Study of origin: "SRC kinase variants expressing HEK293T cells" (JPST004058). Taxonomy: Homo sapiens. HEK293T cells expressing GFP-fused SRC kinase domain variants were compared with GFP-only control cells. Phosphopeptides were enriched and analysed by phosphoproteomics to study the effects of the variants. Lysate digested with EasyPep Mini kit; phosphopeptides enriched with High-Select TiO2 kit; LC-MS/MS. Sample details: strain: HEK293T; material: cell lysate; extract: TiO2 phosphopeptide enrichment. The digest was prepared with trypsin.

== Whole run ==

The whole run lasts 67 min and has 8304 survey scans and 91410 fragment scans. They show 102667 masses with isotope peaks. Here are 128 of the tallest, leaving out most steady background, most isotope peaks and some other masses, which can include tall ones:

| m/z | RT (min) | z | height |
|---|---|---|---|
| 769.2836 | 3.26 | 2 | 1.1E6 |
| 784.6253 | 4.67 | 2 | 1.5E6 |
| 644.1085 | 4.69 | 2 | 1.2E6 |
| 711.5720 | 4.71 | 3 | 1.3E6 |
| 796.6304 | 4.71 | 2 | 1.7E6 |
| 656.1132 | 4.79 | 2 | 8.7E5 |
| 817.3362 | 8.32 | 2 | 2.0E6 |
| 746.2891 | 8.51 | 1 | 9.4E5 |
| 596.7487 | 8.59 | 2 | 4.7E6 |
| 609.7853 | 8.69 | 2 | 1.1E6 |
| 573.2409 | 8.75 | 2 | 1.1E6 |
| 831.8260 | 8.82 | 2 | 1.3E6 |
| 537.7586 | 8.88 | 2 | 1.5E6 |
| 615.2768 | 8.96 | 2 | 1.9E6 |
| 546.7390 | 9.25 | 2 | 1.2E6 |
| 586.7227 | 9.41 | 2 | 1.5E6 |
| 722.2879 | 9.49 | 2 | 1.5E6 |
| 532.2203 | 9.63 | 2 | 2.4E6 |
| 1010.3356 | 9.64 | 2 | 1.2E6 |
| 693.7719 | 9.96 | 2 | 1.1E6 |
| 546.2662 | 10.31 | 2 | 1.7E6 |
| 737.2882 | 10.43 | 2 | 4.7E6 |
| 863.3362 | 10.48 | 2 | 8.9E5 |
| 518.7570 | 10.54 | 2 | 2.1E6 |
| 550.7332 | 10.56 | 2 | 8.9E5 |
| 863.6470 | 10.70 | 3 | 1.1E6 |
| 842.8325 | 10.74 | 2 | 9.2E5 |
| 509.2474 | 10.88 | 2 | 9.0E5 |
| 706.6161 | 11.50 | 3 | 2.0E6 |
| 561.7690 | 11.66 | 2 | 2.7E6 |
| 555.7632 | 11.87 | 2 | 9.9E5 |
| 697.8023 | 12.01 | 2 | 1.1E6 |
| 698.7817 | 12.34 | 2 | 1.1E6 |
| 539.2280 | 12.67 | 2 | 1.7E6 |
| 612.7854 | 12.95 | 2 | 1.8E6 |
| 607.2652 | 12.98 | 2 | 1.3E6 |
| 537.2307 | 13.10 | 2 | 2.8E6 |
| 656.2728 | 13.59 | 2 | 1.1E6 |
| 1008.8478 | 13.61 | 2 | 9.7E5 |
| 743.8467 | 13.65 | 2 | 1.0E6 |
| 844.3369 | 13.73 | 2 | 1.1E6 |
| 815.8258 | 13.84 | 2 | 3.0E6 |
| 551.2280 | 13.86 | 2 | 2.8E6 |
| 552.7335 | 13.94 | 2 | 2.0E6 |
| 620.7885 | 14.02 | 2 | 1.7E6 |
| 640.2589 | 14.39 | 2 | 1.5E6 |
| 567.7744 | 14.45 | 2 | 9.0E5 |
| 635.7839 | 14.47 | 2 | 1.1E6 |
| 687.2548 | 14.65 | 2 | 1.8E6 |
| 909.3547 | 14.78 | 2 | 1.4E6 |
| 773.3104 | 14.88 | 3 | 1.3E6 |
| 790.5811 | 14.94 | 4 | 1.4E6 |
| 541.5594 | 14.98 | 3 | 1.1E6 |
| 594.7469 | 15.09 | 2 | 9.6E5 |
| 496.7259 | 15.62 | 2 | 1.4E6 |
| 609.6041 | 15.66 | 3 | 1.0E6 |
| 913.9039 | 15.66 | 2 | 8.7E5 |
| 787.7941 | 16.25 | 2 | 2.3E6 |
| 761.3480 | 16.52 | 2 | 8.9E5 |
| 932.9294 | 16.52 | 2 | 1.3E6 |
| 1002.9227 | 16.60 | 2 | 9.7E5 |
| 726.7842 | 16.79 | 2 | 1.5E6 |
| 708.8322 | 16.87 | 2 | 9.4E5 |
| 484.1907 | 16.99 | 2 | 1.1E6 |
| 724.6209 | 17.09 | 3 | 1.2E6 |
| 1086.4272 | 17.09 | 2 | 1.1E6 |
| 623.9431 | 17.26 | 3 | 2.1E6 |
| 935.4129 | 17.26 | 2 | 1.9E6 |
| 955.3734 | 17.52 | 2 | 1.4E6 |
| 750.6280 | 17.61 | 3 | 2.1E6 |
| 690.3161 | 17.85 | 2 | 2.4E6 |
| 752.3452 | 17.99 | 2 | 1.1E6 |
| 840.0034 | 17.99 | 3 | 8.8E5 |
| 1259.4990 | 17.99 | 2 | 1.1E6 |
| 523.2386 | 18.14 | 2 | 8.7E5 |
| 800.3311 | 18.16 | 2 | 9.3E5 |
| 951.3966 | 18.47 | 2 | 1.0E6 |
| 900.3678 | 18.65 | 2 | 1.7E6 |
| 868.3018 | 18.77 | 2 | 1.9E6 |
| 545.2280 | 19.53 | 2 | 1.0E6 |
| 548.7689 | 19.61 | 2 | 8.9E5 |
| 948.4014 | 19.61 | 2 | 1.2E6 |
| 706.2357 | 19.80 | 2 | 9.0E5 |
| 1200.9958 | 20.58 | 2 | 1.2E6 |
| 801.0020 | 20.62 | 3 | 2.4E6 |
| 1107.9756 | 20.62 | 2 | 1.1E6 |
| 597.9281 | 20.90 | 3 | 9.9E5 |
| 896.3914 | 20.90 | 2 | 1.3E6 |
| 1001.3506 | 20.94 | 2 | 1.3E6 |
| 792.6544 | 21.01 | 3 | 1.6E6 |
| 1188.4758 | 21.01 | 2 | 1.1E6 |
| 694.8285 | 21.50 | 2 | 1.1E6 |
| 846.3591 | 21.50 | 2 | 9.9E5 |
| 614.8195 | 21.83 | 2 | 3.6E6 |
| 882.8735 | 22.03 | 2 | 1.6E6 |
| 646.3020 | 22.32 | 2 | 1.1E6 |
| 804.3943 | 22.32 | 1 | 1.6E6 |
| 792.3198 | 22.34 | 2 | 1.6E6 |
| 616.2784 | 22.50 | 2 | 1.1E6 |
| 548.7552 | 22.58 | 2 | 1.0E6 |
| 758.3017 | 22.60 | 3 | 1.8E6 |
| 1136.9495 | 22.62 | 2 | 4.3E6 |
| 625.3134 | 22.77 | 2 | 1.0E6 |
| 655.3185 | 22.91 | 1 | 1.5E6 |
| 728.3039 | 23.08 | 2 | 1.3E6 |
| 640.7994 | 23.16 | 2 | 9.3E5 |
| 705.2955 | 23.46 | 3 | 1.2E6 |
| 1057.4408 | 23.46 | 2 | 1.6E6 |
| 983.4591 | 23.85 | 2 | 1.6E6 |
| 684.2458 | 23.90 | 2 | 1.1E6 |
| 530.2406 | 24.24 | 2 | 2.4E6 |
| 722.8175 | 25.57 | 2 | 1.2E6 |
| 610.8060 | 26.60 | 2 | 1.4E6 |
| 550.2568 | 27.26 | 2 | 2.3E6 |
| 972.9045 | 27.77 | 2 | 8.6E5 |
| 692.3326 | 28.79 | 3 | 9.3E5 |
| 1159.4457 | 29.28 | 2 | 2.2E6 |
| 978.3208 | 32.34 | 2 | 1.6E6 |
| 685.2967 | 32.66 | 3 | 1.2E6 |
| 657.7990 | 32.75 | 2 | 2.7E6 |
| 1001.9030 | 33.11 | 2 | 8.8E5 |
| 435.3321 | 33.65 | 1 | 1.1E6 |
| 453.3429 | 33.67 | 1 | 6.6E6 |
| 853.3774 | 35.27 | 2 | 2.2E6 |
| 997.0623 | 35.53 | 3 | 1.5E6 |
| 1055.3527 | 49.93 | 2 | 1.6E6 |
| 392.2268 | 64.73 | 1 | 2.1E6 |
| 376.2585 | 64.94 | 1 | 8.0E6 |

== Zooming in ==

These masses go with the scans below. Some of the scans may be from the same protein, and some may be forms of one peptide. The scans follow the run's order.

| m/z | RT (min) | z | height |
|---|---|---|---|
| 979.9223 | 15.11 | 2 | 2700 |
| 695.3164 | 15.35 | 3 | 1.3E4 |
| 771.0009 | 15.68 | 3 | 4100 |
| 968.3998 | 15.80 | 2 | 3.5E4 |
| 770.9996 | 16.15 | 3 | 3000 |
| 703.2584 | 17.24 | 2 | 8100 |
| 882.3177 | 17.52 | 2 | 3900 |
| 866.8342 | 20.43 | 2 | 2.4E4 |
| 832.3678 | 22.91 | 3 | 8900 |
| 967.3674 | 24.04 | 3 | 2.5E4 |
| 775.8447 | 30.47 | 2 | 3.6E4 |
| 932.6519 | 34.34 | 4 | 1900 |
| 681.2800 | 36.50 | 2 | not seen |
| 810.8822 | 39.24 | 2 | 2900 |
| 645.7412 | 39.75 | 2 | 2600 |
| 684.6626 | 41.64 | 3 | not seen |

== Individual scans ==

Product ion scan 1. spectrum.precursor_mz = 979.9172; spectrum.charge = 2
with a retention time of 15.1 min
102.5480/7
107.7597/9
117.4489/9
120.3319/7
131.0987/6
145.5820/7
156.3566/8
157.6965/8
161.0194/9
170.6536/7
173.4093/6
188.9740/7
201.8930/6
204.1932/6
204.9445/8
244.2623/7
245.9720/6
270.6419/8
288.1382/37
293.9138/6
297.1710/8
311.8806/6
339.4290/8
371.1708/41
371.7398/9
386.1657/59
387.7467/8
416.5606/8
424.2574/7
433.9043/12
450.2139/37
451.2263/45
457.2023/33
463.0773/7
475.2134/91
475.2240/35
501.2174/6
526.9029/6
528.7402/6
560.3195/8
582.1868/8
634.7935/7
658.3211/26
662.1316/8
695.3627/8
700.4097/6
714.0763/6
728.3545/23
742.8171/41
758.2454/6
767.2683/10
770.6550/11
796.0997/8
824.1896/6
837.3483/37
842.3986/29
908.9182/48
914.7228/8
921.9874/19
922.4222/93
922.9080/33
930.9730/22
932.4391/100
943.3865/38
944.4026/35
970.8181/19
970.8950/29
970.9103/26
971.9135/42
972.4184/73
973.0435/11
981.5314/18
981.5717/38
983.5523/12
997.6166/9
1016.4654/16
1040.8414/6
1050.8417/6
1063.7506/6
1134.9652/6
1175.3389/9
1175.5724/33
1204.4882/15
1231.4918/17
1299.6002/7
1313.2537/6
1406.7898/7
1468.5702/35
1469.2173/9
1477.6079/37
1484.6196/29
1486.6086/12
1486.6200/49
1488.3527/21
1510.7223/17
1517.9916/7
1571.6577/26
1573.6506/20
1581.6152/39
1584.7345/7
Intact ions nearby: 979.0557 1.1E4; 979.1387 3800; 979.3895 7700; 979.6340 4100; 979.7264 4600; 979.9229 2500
Possible sequences:
1) TNATSPGVNSSTS[Phospho]PQSTDK [leaning, 75%]
2) TNATSPGVNSST[Phospho]SPQSTDK [doubtful, 5%]
3) something unlisted [doubtful, 20%]
From: SLIT-ROBO Rho GTPase-activating protein 2 (SRGAP2, O75044), if the peptide is right
What each peak is for the first candidate: 932.44 is y9-H3PO4, 475.21 is b5, 742.82 is y14^2, 943.39 is y8, 450.21 is y4, 457.20 is b5-H2O, 1484.62 is y14, 842.40 is b9, 970.91 is p-H2O^2, 1571.66 is y15, 728.35 is b8, 1231.49 is y11, 1016.47 is b11

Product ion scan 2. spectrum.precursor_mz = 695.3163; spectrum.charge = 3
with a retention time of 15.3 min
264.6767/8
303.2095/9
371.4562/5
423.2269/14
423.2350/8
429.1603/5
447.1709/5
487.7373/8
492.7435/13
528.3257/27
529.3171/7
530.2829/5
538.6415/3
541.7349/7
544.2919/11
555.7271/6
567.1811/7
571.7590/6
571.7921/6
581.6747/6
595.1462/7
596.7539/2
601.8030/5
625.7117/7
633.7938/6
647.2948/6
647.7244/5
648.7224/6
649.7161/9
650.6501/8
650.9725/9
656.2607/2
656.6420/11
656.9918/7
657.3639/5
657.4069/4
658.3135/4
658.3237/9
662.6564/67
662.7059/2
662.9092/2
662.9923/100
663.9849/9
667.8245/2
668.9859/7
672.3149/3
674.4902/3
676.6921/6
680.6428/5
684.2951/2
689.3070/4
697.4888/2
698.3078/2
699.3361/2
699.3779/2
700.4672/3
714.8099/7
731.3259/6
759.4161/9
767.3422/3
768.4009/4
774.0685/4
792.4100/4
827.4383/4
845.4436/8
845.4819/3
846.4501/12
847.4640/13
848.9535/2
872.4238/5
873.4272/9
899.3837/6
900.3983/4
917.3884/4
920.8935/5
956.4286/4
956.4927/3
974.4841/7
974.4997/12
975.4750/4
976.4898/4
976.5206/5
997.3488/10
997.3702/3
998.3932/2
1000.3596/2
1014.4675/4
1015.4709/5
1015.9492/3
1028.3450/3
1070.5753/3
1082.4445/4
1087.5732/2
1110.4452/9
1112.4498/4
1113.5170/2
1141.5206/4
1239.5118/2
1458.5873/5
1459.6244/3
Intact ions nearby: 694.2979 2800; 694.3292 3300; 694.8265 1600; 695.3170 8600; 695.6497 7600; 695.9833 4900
Possible sequences:
1) VTSLDLSGNSLY[Phospho]S[Phospho]GLLER [tentative, 60%]
2) something unlisted [tentative, 40%]
From: Transforming growth factor beta activator LRRC32 (LRRC32, Q14392), if the peptide is right
What each peak is: 662.99 is p-H3PO4^3 M+1, 662.66 is p-H3PO4^3, 1110.45 is y8, 974.48 is b10, 555.73 is y8^2, 899.38 is y7-H3PO4, 689.31 is p-H2O^3, 997.37 is y7, 656.26 is y10^2, 1087.57 is b11

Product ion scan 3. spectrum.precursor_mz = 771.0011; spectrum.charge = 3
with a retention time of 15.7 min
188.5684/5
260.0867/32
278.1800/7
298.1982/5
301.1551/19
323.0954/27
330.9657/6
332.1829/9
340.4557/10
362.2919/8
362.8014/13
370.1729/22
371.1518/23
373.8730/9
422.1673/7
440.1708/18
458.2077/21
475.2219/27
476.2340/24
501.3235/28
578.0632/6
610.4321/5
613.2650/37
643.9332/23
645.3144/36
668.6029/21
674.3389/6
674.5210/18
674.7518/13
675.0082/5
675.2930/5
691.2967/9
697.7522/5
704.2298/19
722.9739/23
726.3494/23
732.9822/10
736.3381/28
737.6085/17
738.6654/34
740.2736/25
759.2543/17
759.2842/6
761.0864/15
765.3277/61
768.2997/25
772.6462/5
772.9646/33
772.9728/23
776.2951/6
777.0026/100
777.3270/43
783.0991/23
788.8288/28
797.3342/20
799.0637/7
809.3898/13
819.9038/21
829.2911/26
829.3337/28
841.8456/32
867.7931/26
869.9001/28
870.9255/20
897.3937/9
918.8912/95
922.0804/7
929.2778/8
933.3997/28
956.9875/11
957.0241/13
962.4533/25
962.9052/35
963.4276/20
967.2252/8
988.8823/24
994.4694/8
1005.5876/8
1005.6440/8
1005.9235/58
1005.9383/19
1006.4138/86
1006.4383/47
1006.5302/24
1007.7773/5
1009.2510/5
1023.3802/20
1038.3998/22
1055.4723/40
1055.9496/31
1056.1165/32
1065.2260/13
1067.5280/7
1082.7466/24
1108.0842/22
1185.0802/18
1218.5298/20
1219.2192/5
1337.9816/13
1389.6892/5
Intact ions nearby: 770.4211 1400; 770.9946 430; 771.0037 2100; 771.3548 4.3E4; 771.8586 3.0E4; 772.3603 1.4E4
Possible sequences: no peptide assigned

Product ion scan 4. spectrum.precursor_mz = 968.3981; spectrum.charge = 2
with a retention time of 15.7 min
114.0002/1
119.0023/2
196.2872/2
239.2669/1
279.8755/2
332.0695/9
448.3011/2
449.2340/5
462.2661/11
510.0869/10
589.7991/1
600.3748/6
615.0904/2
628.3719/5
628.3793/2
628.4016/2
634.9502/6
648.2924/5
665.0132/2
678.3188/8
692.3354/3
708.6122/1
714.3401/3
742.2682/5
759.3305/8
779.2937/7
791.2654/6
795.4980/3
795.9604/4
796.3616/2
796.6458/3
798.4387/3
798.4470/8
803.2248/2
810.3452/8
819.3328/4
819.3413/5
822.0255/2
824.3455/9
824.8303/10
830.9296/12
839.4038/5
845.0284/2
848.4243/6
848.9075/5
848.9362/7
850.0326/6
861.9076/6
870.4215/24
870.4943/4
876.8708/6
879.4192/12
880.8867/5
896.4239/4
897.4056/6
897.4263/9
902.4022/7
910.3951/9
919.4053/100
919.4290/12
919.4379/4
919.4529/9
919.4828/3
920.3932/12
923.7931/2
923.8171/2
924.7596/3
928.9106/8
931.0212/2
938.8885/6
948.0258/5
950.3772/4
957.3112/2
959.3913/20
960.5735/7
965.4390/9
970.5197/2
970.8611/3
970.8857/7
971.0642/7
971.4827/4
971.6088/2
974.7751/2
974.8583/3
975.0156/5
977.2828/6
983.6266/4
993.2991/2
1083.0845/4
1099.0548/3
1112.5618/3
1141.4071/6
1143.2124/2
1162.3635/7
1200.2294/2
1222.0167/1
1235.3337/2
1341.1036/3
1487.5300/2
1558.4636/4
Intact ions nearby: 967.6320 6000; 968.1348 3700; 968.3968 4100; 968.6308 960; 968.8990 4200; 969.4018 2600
Possible sequences:
1) LSSLRAS[Phospho]TS[Phospho]KS[Phospho]ESSQK [tentative, 40%]
2) LSSLRAST[Phospho]S[Phospho]KS[Phospho]ESSQK [doubtful, 5%]
3) LSS[Phospho]LRASTS[Phospho]KS[Phospho]ESSQK [doubtful, 5%]
4) something unlisted [tentative, 50%]
From: Small ribosomal subunit protein eS6 (RPS6, P62753), if the peptide is right
What each peak is for the first candidate: 919.41 is p-H3PO4^2, 959.39 is p-H2O^2, 824.83 is y13^2, 965.44 is b9-H3PO4, 798.45 is b8-H3PO4, 779.29 is b13-NH3^2, 1141.41 is y9, 819.34 is y14-H3PO4^2, 449.23 is y4, 896.42 is b8, 1487.53 is b12, 628.38 is b6

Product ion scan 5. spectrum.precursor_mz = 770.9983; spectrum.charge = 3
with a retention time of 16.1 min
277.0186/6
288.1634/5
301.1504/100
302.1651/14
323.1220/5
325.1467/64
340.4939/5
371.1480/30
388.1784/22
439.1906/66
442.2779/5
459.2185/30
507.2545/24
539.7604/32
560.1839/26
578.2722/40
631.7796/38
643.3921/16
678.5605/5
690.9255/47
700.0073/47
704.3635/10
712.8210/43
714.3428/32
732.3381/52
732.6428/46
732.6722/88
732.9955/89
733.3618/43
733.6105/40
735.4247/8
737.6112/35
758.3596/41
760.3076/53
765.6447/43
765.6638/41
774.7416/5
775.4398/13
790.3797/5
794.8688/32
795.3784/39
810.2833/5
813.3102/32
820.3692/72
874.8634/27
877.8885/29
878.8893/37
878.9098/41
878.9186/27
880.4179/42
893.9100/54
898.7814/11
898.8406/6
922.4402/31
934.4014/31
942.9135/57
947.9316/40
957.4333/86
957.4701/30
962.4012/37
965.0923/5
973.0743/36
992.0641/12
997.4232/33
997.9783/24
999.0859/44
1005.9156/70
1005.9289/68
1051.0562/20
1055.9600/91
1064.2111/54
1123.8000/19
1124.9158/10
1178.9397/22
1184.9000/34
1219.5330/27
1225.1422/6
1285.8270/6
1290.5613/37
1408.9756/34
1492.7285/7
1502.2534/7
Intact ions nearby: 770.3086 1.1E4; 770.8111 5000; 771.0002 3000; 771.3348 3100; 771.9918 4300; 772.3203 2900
Possible sequences:
1) SNVSS[Phospho]PAT[Phospho]PTASSSSSTTPTRK [doubtful, 15%]
2) SNVSS[Phospho]PATPTASSSSSTT[Phospho]PTRK [doubtful, 10%]
3) something unlisted [leaning, 75%]
From: TP53-binding protein 1 (TP53BP1, Q12888), if the peptide is right
What each peak is for the first candidate: 301.15 is b3, 1005.93 is y19^2, 878.91 is y17^2, 962.40 is y18^2, 997.42 is y19-NH3^2, 794.87 is y15^2, 388.18 is b4, 704.36 is y14^2

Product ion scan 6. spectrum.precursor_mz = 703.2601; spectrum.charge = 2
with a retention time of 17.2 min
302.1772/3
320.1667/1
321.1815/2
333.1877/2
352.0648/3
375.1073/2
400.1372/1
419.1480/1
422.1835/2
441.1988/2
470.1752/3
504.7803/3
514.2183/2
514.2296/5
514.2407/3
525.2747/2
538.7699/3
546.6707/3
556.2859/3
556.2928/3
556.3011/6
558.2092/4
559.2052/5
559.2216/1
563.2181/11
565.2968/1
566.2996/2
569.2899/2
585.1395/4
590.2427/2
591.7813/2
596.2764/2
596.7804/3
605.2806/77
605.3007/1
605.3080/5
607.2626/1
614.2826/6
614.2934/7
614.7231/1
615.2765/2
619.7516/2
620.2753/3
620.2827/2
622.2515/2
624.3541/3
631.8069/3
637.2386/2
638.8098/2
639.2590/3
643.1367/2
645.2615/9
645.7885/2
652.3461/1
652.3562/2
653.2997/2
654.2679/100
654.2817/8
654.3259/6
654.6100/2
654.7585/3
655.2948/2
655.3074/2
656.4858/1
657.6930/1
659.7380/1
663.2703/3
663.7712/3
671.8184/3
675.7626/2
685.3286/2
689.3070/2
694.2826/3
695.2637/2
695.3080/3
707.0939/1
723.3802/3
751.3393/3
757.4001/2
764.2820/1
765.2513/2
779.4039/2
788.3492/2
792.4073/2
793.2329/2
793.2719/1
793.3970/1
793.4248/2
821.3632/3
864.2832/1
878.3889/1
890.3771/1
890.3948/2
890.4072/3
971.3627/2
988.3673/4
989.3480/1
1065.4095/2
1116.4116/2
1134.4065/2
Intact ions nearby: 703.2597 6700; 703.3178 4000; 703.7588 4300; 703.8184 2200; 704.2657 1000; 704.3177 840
Possible sequences:
1) S[Phospho]LHS[Phospho]AHS[Phospho]LASR [leaning, 70%]
2) something unlisted [doubtful, 30%]
From: Protein transport protein Sec16A (SEC16A, O15027), if the peptide is right
What each peak is: 654.27 is p-H3PO4^2, 563.22 is y9^2, 514.23 is y9-H3PO4^2, 585.14 is b4, 558.21 is b5-H3PO4, 988.37 is y8, 723.38 is y7-H3PO4, 821.36 is y7, 619.75 is y10^2, 793.23 is b6, 333.19 is y3, 890.39 is y8-H3PO4, 695.26 is b6-H3PO4, 652.36 is y6-H3PO4, 400.14 is b3-H2O, 320.17 is b3-H3PO4

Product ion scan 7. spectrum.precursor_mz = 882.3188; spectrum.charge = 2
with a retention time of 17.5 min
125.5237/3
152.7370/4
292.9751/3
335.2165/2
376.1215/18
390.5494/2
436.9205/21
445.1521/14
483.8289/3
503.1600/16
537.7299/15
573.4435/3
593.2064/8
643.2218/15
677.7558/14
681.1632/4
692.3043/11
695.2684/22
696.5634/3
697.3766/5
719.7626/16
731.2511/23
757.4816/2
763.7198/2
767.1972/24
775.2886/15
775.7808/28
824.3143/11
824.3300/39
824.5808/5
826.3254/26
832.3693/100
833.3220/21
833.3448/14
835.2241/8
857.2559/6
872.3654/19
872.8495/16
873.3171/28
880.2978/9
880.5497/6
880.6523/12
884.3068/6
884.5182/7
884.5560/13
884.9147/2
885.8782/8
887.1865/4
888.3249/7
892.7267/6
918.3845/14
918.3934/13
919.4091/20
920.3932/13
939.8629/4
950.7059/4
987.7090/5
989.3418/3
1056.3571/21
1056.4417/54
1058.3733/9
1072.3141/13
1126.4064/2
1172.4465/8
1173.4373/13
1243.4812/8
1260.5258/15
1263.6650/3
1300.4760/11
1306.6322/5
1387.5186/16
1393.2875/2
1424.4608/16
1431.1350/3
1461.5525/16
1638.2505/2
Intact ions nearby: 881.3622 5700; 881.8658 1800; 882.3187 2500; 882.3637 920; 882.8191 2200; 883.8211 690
Possible sequences:
1) SEC[Carbamidomethyl]SGASS[Phospho]PEC[Carbamidomethyl]EVER [leaning, 70%]
2) SEC[Carbamidomethyl]SGAS[Phospho]SPEC[Carbamidomethyl]EVER [doubtful, 20%]
From: SH3 domain-binding protein 5 (SH3BP5, O60239)
What each peak is for the first candidate: 873.32 is p-H2O^2, 833.32 is p-H3PO4^2, 503.16 is b5-H2O, 1387.52 is y12, 537.73 is y9-H3PO4^2, 918.39 is y7, 1072.31 is b10, 692.30 is y5, 1300.48 is y11, 1172.45 is y9, 1243.48 is y10

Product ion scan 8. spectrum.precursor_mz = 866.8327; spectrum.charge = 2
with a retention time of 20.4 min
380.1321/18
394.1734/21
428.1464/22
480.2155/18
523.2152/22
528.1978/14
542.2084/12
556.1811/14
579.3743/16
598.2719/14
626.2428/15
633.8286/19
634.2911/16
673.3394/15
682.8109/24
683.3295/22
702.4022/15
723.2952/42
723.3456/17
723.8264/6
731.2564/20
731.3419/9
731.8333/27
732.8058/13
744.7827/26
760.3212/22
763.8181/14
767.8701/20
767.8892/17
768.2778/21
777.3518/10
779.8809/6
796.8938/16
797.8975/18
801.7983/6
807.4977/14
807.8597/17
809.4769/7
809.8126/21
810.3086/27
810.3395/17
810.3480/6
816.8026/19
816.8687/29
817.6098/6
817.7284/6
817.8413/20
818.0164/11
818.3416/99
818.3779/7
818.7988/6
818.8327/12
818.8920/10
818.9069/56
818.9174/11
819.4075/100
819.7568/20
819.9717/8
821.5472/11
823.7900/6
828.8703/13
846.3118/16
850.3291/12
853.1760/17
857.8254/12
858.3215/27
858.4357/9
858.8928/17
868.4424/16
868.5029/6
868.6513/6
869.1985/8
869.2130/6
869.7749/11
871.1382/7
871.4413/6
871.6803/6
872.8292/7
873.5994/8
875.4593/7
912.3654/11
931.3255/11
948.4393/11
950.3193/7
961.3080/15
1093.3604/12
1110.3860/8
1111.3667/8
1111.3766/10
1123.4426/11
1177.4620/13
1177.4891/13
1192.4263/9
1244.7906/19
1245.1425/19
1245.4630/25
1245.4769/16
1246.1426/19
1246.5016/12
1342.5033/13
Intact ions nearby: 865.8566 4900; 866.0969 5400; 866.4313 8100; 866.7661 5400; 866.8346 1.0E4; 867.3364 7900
Possible sequences:
1) DGDMHS[Phospho]SSLTVEC[Carbamidomethyl]SK [leaning, 70%]
2) DGDMHSS[Phospho]SLTVEC[Carbamidomethyl]SK [doubtful, 15%]
3) DGDMHSSS[Phospho]LTVEC[Carbamidomethyl]SK [doubtful, 10%]
From: TP53-binding protein 1 (TP53BP1, Q12888)
What each peak is for the first candidate: 819.41 is y7-NH3, 723.30 is y12^2, 731.83 is y13-H3PO4^2, 858.32 is p-NH3^2, 744.78 is b14-H3PO4^2, 523.22 is y4, 760.32 is y14-H3PO4^2, 394.17 is y3, 817.84 is p-H3PO4^2, 723.35 is y6, 556.18 is b5, 1177.49 is y10, 1093.36 is b10-H2O, 857.83 is p-H2O^2, 912.37 is b9-H3PO4, 1111.38 is b10, 1192.43 is b11-H2O

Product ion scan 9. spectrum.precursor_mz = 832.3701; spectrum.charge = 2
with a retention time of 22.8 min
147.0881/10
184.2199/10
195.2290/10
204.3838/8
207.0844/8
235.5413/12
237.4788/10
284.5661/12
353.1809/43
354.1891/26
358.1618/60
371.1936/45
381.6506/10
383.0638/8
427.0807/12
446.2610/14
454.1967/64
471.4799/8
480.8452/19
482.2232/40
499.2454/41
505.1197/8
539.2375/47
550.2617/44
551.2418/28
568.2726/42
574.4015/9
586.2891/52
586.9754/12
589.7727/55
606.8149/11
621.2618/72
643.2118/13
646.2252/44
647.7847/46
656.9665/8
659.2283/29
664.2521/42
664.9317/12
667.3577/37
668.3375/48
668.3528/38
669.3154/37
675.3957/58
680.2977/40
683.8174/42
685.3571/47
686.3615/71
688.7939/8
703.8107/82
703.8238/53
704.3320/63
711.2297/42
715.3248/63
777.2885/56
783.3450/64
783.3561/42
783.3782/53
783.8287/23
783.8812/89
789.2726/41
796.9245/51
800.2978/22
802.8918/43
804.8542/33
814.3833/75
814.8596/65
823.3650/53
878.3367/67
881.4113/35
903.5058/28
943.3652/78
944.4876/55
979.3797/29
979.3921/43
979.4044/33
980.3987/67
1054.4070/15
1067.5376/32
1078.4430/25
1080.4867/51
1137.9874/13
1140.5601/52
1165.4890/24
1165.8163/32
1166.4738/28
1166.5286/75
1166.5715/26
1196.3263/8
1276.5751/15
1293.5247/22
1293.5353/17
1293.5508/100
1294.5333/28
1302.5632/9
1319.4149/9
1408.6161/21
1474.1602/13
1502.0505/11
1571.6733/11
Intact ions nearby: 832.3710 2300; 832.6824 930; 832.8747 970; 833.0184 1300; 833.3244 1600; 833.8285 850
Possible sequences:
1) EQLQSVTTNSGY[Phospho]TR [confident, 98%]
From: TP53-binding protein 1 (TP53BP1, Q12888)
What each peak is: 1293.55 is y11, 783.88 is p-H3PO4^2 M+1, 878.34 is y7, 704.33 is y12^2 M+1, 777.29 is y6, 823.37 is p-H2O^2, 703.82 is y12^2, 783.38 is p-H3PO4^2, 586.29 is b5, 668.34 is b6-NH3, 685.36 is b6, 371.19 is b3, 646.23 is y5-NH3, 353.18 is b3-H2O, 979.39 is y8, 568.27 is b5-H2O, 499.25 is b4, 482.22 is b4-NH3, 1078.44 is y9, 1165.49 is y10

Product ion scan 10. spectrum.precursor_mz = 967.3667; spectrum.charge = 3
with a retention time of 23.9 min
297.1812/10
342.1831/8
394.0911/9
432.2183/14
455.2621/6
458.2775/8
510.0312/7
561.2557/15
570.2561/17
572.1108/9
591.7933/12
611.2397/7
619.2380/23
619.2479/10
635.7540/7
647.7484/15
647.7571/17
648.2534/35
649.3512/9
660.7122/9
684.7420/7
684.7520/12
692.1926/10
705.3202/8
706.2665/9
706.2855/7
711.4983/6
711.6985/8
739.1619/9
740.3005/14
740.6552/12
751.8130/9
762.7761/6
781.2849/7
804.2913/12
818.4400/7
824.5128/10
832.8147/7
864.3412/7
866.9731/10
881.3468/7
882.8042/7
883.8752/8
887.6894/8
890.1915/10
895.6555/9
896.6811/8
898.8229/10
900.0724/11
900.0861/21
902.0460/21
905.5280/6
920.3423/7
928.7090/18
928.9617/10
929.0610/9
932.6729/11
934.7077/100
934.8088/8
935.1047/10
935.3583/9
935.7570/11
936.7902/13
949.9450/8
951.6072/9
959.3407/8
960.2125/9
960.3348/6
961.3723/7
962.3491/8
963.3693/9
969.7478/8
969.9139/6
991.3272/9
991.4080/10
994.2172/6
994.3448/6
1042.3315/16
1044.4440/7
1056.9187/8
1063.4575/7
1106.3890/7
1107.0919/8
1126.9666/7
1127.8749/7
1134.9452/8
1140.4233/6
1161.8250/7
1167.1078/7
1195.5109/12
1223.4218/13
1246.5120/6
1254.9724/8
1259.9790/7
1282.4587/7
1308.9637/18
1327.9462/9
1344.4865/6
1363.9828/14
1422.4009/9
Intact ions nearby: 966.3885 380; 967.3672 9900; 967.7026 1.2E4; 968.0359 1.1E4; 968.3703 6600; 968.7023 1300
Possible sequences:
1) AAAAGLGHPAS[Phospho]PGGS[Phospho]EDGPPGS[Phospho]EEEDAAR [leaning, 80%]
2) something unlisted [doubtful, 20%]
From: AT-rich interactive domain-containing protein 3A (ARID3A, Q99856), if the peptide is right
What each peak is: 934.71 is p-H3PO4^3, 619.24 is y11^2, 570.26 is y11-H3PO4^2, 1042.33 is y19^2, 561.26 is y5, 647.75 is y12^2, 432.22 is y4, 1223.42 is y23^2, 1195.51 is b14, 804.29 is y15-H3PO4^2, 1327.95 is b27^2, 649.35 is b8, 1056.92 is b23-H3PO4^2, 342.18 is b5, 832.81 is y16-H3PO4^2, 961.37 is p-H2O^3, 1063.46 is b12-H2O, 920.34 is b20-H2O^2, 1140.42 is y10, 455.26 is b6

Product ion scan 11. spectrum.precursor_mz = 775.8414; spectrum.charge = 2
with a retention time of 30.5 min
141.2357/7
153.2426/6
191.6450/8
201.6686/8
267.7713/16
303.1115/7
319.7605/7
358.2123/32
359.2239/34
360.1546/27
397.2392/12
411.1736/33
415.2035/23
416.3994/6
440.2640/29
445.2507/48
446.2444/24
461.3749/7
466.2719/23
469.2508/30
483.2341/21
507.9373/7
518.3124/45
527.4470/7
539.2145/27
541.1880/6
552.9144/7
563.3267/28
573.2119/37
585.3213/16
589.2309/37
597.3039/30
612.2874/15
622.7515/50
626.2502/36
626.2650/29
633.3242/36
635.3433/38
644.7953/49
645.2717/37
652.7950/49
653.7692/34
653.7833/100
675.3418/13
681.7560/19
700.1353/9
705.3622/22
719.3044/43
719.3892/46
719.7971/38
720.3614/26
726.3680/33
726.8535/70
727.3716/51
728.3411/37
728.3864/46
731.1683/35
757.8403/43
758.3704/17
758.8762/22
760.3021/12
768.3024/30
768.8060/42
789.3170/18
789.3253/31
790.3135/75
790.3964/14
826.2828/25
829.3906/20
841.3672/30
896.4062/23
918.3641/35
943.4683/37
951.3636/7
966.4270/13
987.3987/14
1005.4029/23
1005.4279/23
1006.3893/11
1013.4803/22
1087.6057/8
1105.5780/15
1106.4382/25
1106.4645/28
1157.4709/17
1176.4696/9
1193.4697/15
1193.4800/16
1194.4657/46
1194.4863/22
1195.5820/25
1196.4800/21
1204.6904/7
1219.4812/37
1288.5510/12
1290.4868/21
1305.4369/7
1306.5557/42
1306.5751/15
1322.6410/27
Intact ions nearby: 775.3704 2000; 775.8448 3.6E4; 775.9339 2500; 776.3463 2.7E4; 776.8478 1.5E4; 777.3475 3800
Possible sequences:
1) LMLSTSEY[Phospho]SQSPK [confident, 98%]
From: TP53-binding protein 1 (TP53BP1, Q12888)
What each peak is: 653.78 is y11^2, 726.85 is p-H3PO4^2, 445.25 is b4, 719.30 is y12^2, 1306.56 is y11, 645.27 is y11-NH3^2, 633.32 is b6, 918.36 is y7, 358.21 is b3, 1106.44 is y9, 1005.40 is b8, 1290.49 is b11-NH3, 789.32 is y6, 1193.47 is y10, 987.40 is b8-H2O, 1288.55 is y11-H2O

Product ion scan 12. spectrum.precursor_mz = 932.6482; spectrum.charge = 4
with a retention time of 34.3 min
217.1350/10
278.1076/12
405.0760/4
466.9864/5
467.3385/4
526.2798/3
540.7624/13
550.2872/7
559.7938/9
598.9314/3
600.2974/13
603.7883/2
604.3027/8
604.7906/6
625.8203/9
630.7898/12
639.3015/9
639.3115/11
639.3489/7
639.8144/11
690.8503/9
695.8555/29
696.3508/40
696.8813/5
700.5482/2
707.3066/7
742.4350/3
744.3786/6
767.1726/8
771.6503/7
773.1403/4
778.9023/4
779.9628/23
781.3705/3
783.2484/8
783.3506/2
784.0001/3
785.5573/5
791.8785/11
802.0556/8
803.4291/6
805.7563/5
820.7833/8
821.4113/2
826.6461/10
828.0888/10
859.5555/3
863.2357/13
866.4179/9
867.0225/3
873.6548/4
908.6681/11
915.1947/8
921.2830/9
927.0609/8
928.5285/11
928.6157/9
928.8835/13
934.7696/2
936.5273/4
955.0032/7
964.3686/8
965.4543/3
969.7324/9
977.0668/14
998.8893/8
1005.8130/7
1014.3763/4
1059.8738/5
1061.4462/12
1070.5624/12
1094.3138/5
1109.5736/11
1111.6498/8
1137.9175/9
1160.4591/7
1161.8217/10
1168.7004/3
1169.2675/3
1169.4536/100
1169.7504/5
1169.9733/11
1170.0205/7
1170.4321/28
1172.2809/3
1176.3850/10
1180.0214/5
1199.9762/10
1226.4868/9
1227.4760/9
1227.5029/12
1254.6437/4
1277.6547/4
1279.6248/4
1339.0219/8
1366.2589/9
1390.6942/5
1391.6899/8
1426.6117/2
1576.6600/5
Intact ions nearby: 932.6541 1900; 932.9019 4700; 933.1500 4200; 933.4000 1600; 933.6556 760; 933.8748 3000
Possible sequences:
1) MLPHAPGVQM[Oxidation]QAIPEDAIPEES[Phospho]GDEDEDDPDKR [fairly confident, 90%]
From: Histone deacetylase 1 (HDAC1, Q13547)
What each peak is: 1169.45 is y20^2, 696.35 is b13^2 M+1, 695.86 is b13^2, 779.96 is y20^3, 630.79 is b12-NH3^2, 639.81 is b12^2 M+1, 639.31 is b12^2, 217.14 is a2, 1161.82 is y31^3, 866.42 is b16^2, 1391.69 is b13 M+1, 998.89 is y17^2, 550.29 is b5, 1160.46 is y20-H2O^2, 744.38 is b14^2, 803.43 is b8, 1390.69 is b13, 603.79 is b11^2

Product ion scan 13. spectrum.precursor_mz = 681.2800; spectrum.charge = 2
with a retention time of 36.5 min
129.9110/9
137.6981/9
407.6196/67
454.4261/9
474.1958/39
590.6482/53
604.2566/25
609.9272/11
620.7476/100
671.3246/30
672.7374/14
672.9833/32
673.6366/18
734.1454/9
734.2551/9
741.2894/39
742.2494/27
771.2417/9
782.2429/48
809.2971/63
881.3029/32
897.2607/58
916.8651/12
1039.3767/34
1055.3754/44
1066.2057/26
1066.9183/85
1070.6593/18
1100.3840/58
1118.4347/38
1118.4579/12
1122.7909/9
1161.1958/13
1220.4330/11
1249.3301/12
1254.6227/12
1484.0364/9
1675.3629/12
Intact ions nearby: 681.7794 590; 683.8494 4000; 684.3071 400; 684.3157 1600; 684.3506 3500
Possible sequences:
1) MLDNFDC[Carbamidomethyl]FGDK [tentative, 55%]
2) something unlisted [tentative, 45%]
From: Condensin complex subunit 1 (NCAPD2, Q15021), if the peptide is right
What each peak is: 1100.38 is y9-NH3, 474.20 is b4, 741.29 is y6

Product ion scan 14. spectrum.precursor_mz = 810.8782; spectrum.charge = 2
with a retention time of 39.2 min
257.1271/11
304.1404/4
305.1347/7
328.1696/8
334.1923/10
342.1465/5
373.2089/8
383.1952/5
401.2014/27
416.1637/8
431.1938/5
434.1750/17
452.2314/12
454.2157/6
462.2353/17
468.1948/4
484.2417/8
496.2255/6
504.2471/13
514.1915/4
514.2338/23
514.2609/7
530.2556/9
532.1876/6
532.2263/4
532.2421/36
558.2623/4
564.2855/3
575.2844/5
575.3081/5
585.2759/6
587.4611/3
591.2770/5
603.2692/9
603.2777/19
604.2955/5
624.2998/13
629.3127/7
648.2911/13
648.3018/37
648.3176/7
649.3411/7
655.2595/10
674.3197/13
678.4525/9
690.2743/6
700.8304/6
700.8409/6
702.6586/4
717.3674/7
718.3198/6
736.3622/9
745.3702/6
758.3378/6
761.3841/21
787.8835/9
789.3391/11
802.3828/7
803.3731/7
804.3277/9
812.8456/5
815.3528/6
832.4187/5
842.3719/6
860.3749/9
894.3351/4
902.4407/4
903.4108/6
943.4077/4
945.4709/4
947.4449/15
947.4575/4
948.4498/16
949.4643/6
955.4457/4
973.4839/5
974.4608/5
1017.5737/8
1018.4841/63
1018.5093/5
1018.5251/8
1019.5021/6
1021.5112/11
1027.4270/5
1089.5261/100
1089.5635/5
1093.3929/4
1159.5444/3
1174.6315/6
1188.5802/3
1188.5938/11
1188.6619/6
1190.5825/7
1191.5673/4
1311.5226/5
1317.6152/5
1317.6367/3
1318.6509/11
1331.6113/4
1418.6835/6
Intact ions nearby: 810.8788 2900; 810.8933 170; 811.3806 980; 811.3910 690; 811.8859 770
Possible sequences:
1) MATEVAADALGEEWK [fairly confident, 90%]
From: Small ribosomal subunit protein eS6 (RPS6, P62753)
What each peak is: 1089.53 is y10, 1018.48 is y9, 648.30 is y5, 532.24 is b5, 401.20 is int. ATEV, 514.23 is b5-H2O, 761.38 is y6, 603.28 is b6, 462.24 is y3, 948.45 is y8 M+1, 947.44 is y8, 504.25 is a5, 674.32 is b7, 789.34 is b8, 1188.59 is y11, 736.36 is y14-H2O^2, 860.37 is b9, 802.38 is p-NH3^2, 745.37 is y14^2, 842.37 is b9-H2O, 1418.68 is y13, 700.84 is y13-H2O^2, 585.28 is b6-H2O, 832.42 is y7, 575.28 is a6, 973.48 is b10, 591.28 is y4, 955.45 is b10-H2O, 945.47 is a10, 1159.54 is b12, 1317.64 is y12

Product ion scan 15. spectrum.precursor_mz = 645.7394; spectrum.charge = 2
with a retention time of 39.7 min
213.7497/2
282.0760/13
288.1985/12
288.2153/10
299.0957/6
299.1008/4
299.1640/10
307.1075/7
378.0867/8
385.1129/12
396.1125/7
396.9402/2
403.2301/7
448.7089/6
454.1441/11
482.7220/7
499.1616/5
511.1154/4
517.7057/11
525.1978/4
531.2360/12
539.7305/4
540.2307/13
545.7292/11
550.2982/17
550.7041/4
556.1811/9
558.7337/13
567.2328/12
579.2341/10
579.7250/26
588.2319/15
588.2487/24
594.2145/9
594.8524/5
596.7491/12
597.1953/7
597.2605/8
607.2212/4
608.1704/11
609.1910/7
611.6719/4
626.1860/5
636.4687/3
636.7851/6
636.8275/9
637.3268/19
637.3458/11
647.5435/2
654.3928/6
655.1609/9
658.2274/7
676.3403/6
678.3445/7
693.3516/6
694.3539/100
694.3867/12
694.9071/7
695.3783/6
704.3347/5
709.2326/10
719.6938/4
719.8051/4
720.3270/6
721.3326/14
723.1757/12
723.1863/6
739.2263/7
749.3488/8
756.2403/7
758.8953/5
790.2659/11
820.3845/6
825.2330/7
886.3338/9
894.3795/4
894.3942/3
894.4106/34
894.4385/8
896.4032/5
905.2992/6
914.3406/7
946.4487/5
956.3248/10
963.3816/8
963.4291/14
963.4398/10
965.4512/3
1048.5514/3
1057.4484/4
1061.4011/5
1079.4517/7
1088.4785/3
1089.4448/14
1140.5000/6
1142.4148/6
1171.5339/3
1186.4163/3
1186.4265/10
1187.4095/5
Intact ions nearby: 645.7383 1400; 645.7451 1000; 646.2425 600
Possible sequences:
1) DNS[Phospho]S[Phospho]LNPLDR [doubtful, 30%]
2) something unlisted [leaning, 70%]
From: Zinc finger protein 804A (ZNF804A, Q7Z570), if the peptide is right
What each peak is: 894.41 is y7, 579.73 is y9-NH3^2, 588.23 is y9^2, 963.43 is y8-H3PO4, 596.75 is p-H3PO4^2, 790.27 is b7-H3PO4, 579.23 is y9-H2O^2, 403.23 is y3, 1061.40 is y8, 299.10 is b3-H3PO4

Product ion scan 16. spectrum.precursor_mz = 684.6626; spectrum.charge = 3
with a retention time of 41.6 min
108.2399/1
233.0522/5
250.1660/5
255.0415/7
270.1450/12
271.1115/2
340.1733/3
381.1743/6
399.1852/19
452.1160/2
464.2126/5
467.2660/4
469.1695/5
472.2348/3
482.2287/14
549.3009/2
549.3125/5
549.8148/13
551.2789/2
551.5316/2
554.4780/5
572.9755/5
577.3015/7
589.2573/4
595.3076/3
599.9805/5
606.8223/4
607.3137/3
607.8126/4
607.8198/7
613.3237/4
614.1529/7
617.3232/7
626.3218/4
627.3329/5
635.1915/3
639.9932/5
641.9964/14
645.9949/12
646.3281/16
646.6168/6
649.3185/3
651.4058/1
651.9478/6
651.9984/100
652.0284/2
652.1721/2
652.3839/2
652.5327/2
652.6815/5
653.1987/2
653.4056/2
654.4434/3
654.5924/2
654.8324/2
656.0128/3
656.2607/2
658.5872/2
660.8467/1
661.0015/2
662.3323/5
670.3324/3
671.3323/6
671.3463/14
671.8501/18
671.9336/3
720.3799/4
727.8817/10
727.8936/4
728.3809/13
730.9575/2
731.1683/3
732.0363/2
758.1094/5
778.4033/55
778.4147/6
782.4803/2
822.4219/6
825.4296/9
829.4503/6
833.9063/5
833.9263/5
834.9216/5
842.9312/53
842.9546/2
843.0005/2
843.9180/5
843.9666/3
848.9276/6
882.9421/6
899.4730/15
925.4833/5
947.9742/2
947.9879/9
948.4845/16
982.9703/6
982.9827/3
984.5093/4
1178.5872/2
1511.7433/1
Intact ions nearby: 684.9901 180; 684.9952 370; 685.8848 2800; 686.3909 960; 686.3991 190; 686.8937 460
Possible sequences:
1) SS[Phospho]LETLEDIEENAPLRR [leaning, 65%]
2) S[Phospho]SLETLEDIEENAPLRR [doubtful, 30%]
From: CDK5 and ABL1 enzyme substrate 1 (CABLES1, Q8TDN4)
What each peak is for the first candidate: 652.00 is p-H3PO4^3, 778.40 is y13^2, 842.93 is y14^2, 399.19 is b4-H3PO4, 671.85 is y11^2 M+1, 899.47 is y15^2, 671.35 is y11^2, 728.38 is y12^2 M+1, 270.15 is b3-H3PO4, 727.88 is y12^2, 255.04 is b2, 982.97 is y16^2, 662.33 is y11-H2O^2, 833.93 is y14-H2O^2, 599.98 is y15^3, 549.31 is y9^2, 606.82 is y10^2, 984.51 is y8, 613.32 is b6-H3PO4

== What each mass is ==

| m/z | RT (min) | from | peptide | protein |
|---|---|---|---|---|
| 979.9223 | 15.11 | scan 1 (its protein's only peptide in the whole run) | TNATSPGVNSSTS[Phospho]PQSTDK (uncertain) | SRGAP2, if the peptide is right (rests on one peptide) |
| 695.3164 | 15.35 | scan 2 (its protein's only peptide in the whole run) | VTSLDLSGNSLY[Phospho]S[Phospho]GLLER (uncertain) | LRRC32, if the peptide is right (rests on one peptide) |
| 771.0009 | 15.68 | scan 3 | unassigned | - |
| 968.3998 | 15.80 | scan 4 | LSSLRAS[Phospho]TS[Phospho]KS[Phospho]ESSQK (only a guess) | RPS6, if the peptide is right |
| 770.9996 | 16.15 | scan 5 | SNVSS[Phospho]PAT[Phospho]PTASSSSSTTPTRK (only a guess) | TP53BP1, if the peptide is right |
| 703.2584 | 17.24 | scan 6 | S[Phospho]LHS[Phospho]AHS[Phospho]LASR (uncertain) | SEC16A, if the peptide is right |
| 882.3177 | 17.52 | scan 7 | SEC[Carbamidomethyl]SGASS[Phospho]PEC[Carbamidomethyl]EVER (site uncertain) | SH3BP5 |
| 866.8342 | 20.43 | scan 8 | DGDMHS[Phospho]SSLTVEC[Carbamidomethyl]SK (site uncertain) | TP53BP1 |
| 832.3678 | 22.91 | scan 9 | EQLQSVTTNSGY[Phospho]TR | TP53BP1 |
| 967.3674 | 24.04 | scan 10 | AAAAGLGHPAS[Phospho]PGGS[Phospho]EDGPPGS[Phospho]EEEDAAR (uncertain) | ARID3A, if the peptide is right |
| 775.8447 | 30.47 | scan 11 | LMLSTSEY[Phospho]SQSPK | TP53BP1 |
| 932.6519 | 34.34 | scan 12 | MLPHAPGVQM[Oxidation]QAIPEDAIPEES[Phospho]GDEDEDDPDKR | HDAC1 |
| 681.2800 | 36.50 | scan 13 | MLDNFDC[Carbamidomethyl]FGDK (uncertain) | NCAPD2, if the peptide is right |
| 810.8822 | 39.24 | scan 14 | MATEVAADALGEEWK | RPS6 |
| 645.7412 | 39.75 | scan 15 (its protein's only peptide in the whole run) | DNS[Phospho]S[Phospho]LNPLDR (only a guess) | ZNF804A, if the peptide is right (rests on one peptide) |
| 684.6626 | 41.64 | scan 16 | SS[Phospho]LETLEDIEENAPLRR (site uncertain) | CABLES1 |

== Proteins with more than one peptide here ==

- Scans 8, 9 and 11: 3 peptides of TP53-binding protein 1 (TP53BP1, Q12888). These scans cover residues 193-206, 477-491 and 515-527 of its 1972 residues. Scan 5 may belong here too.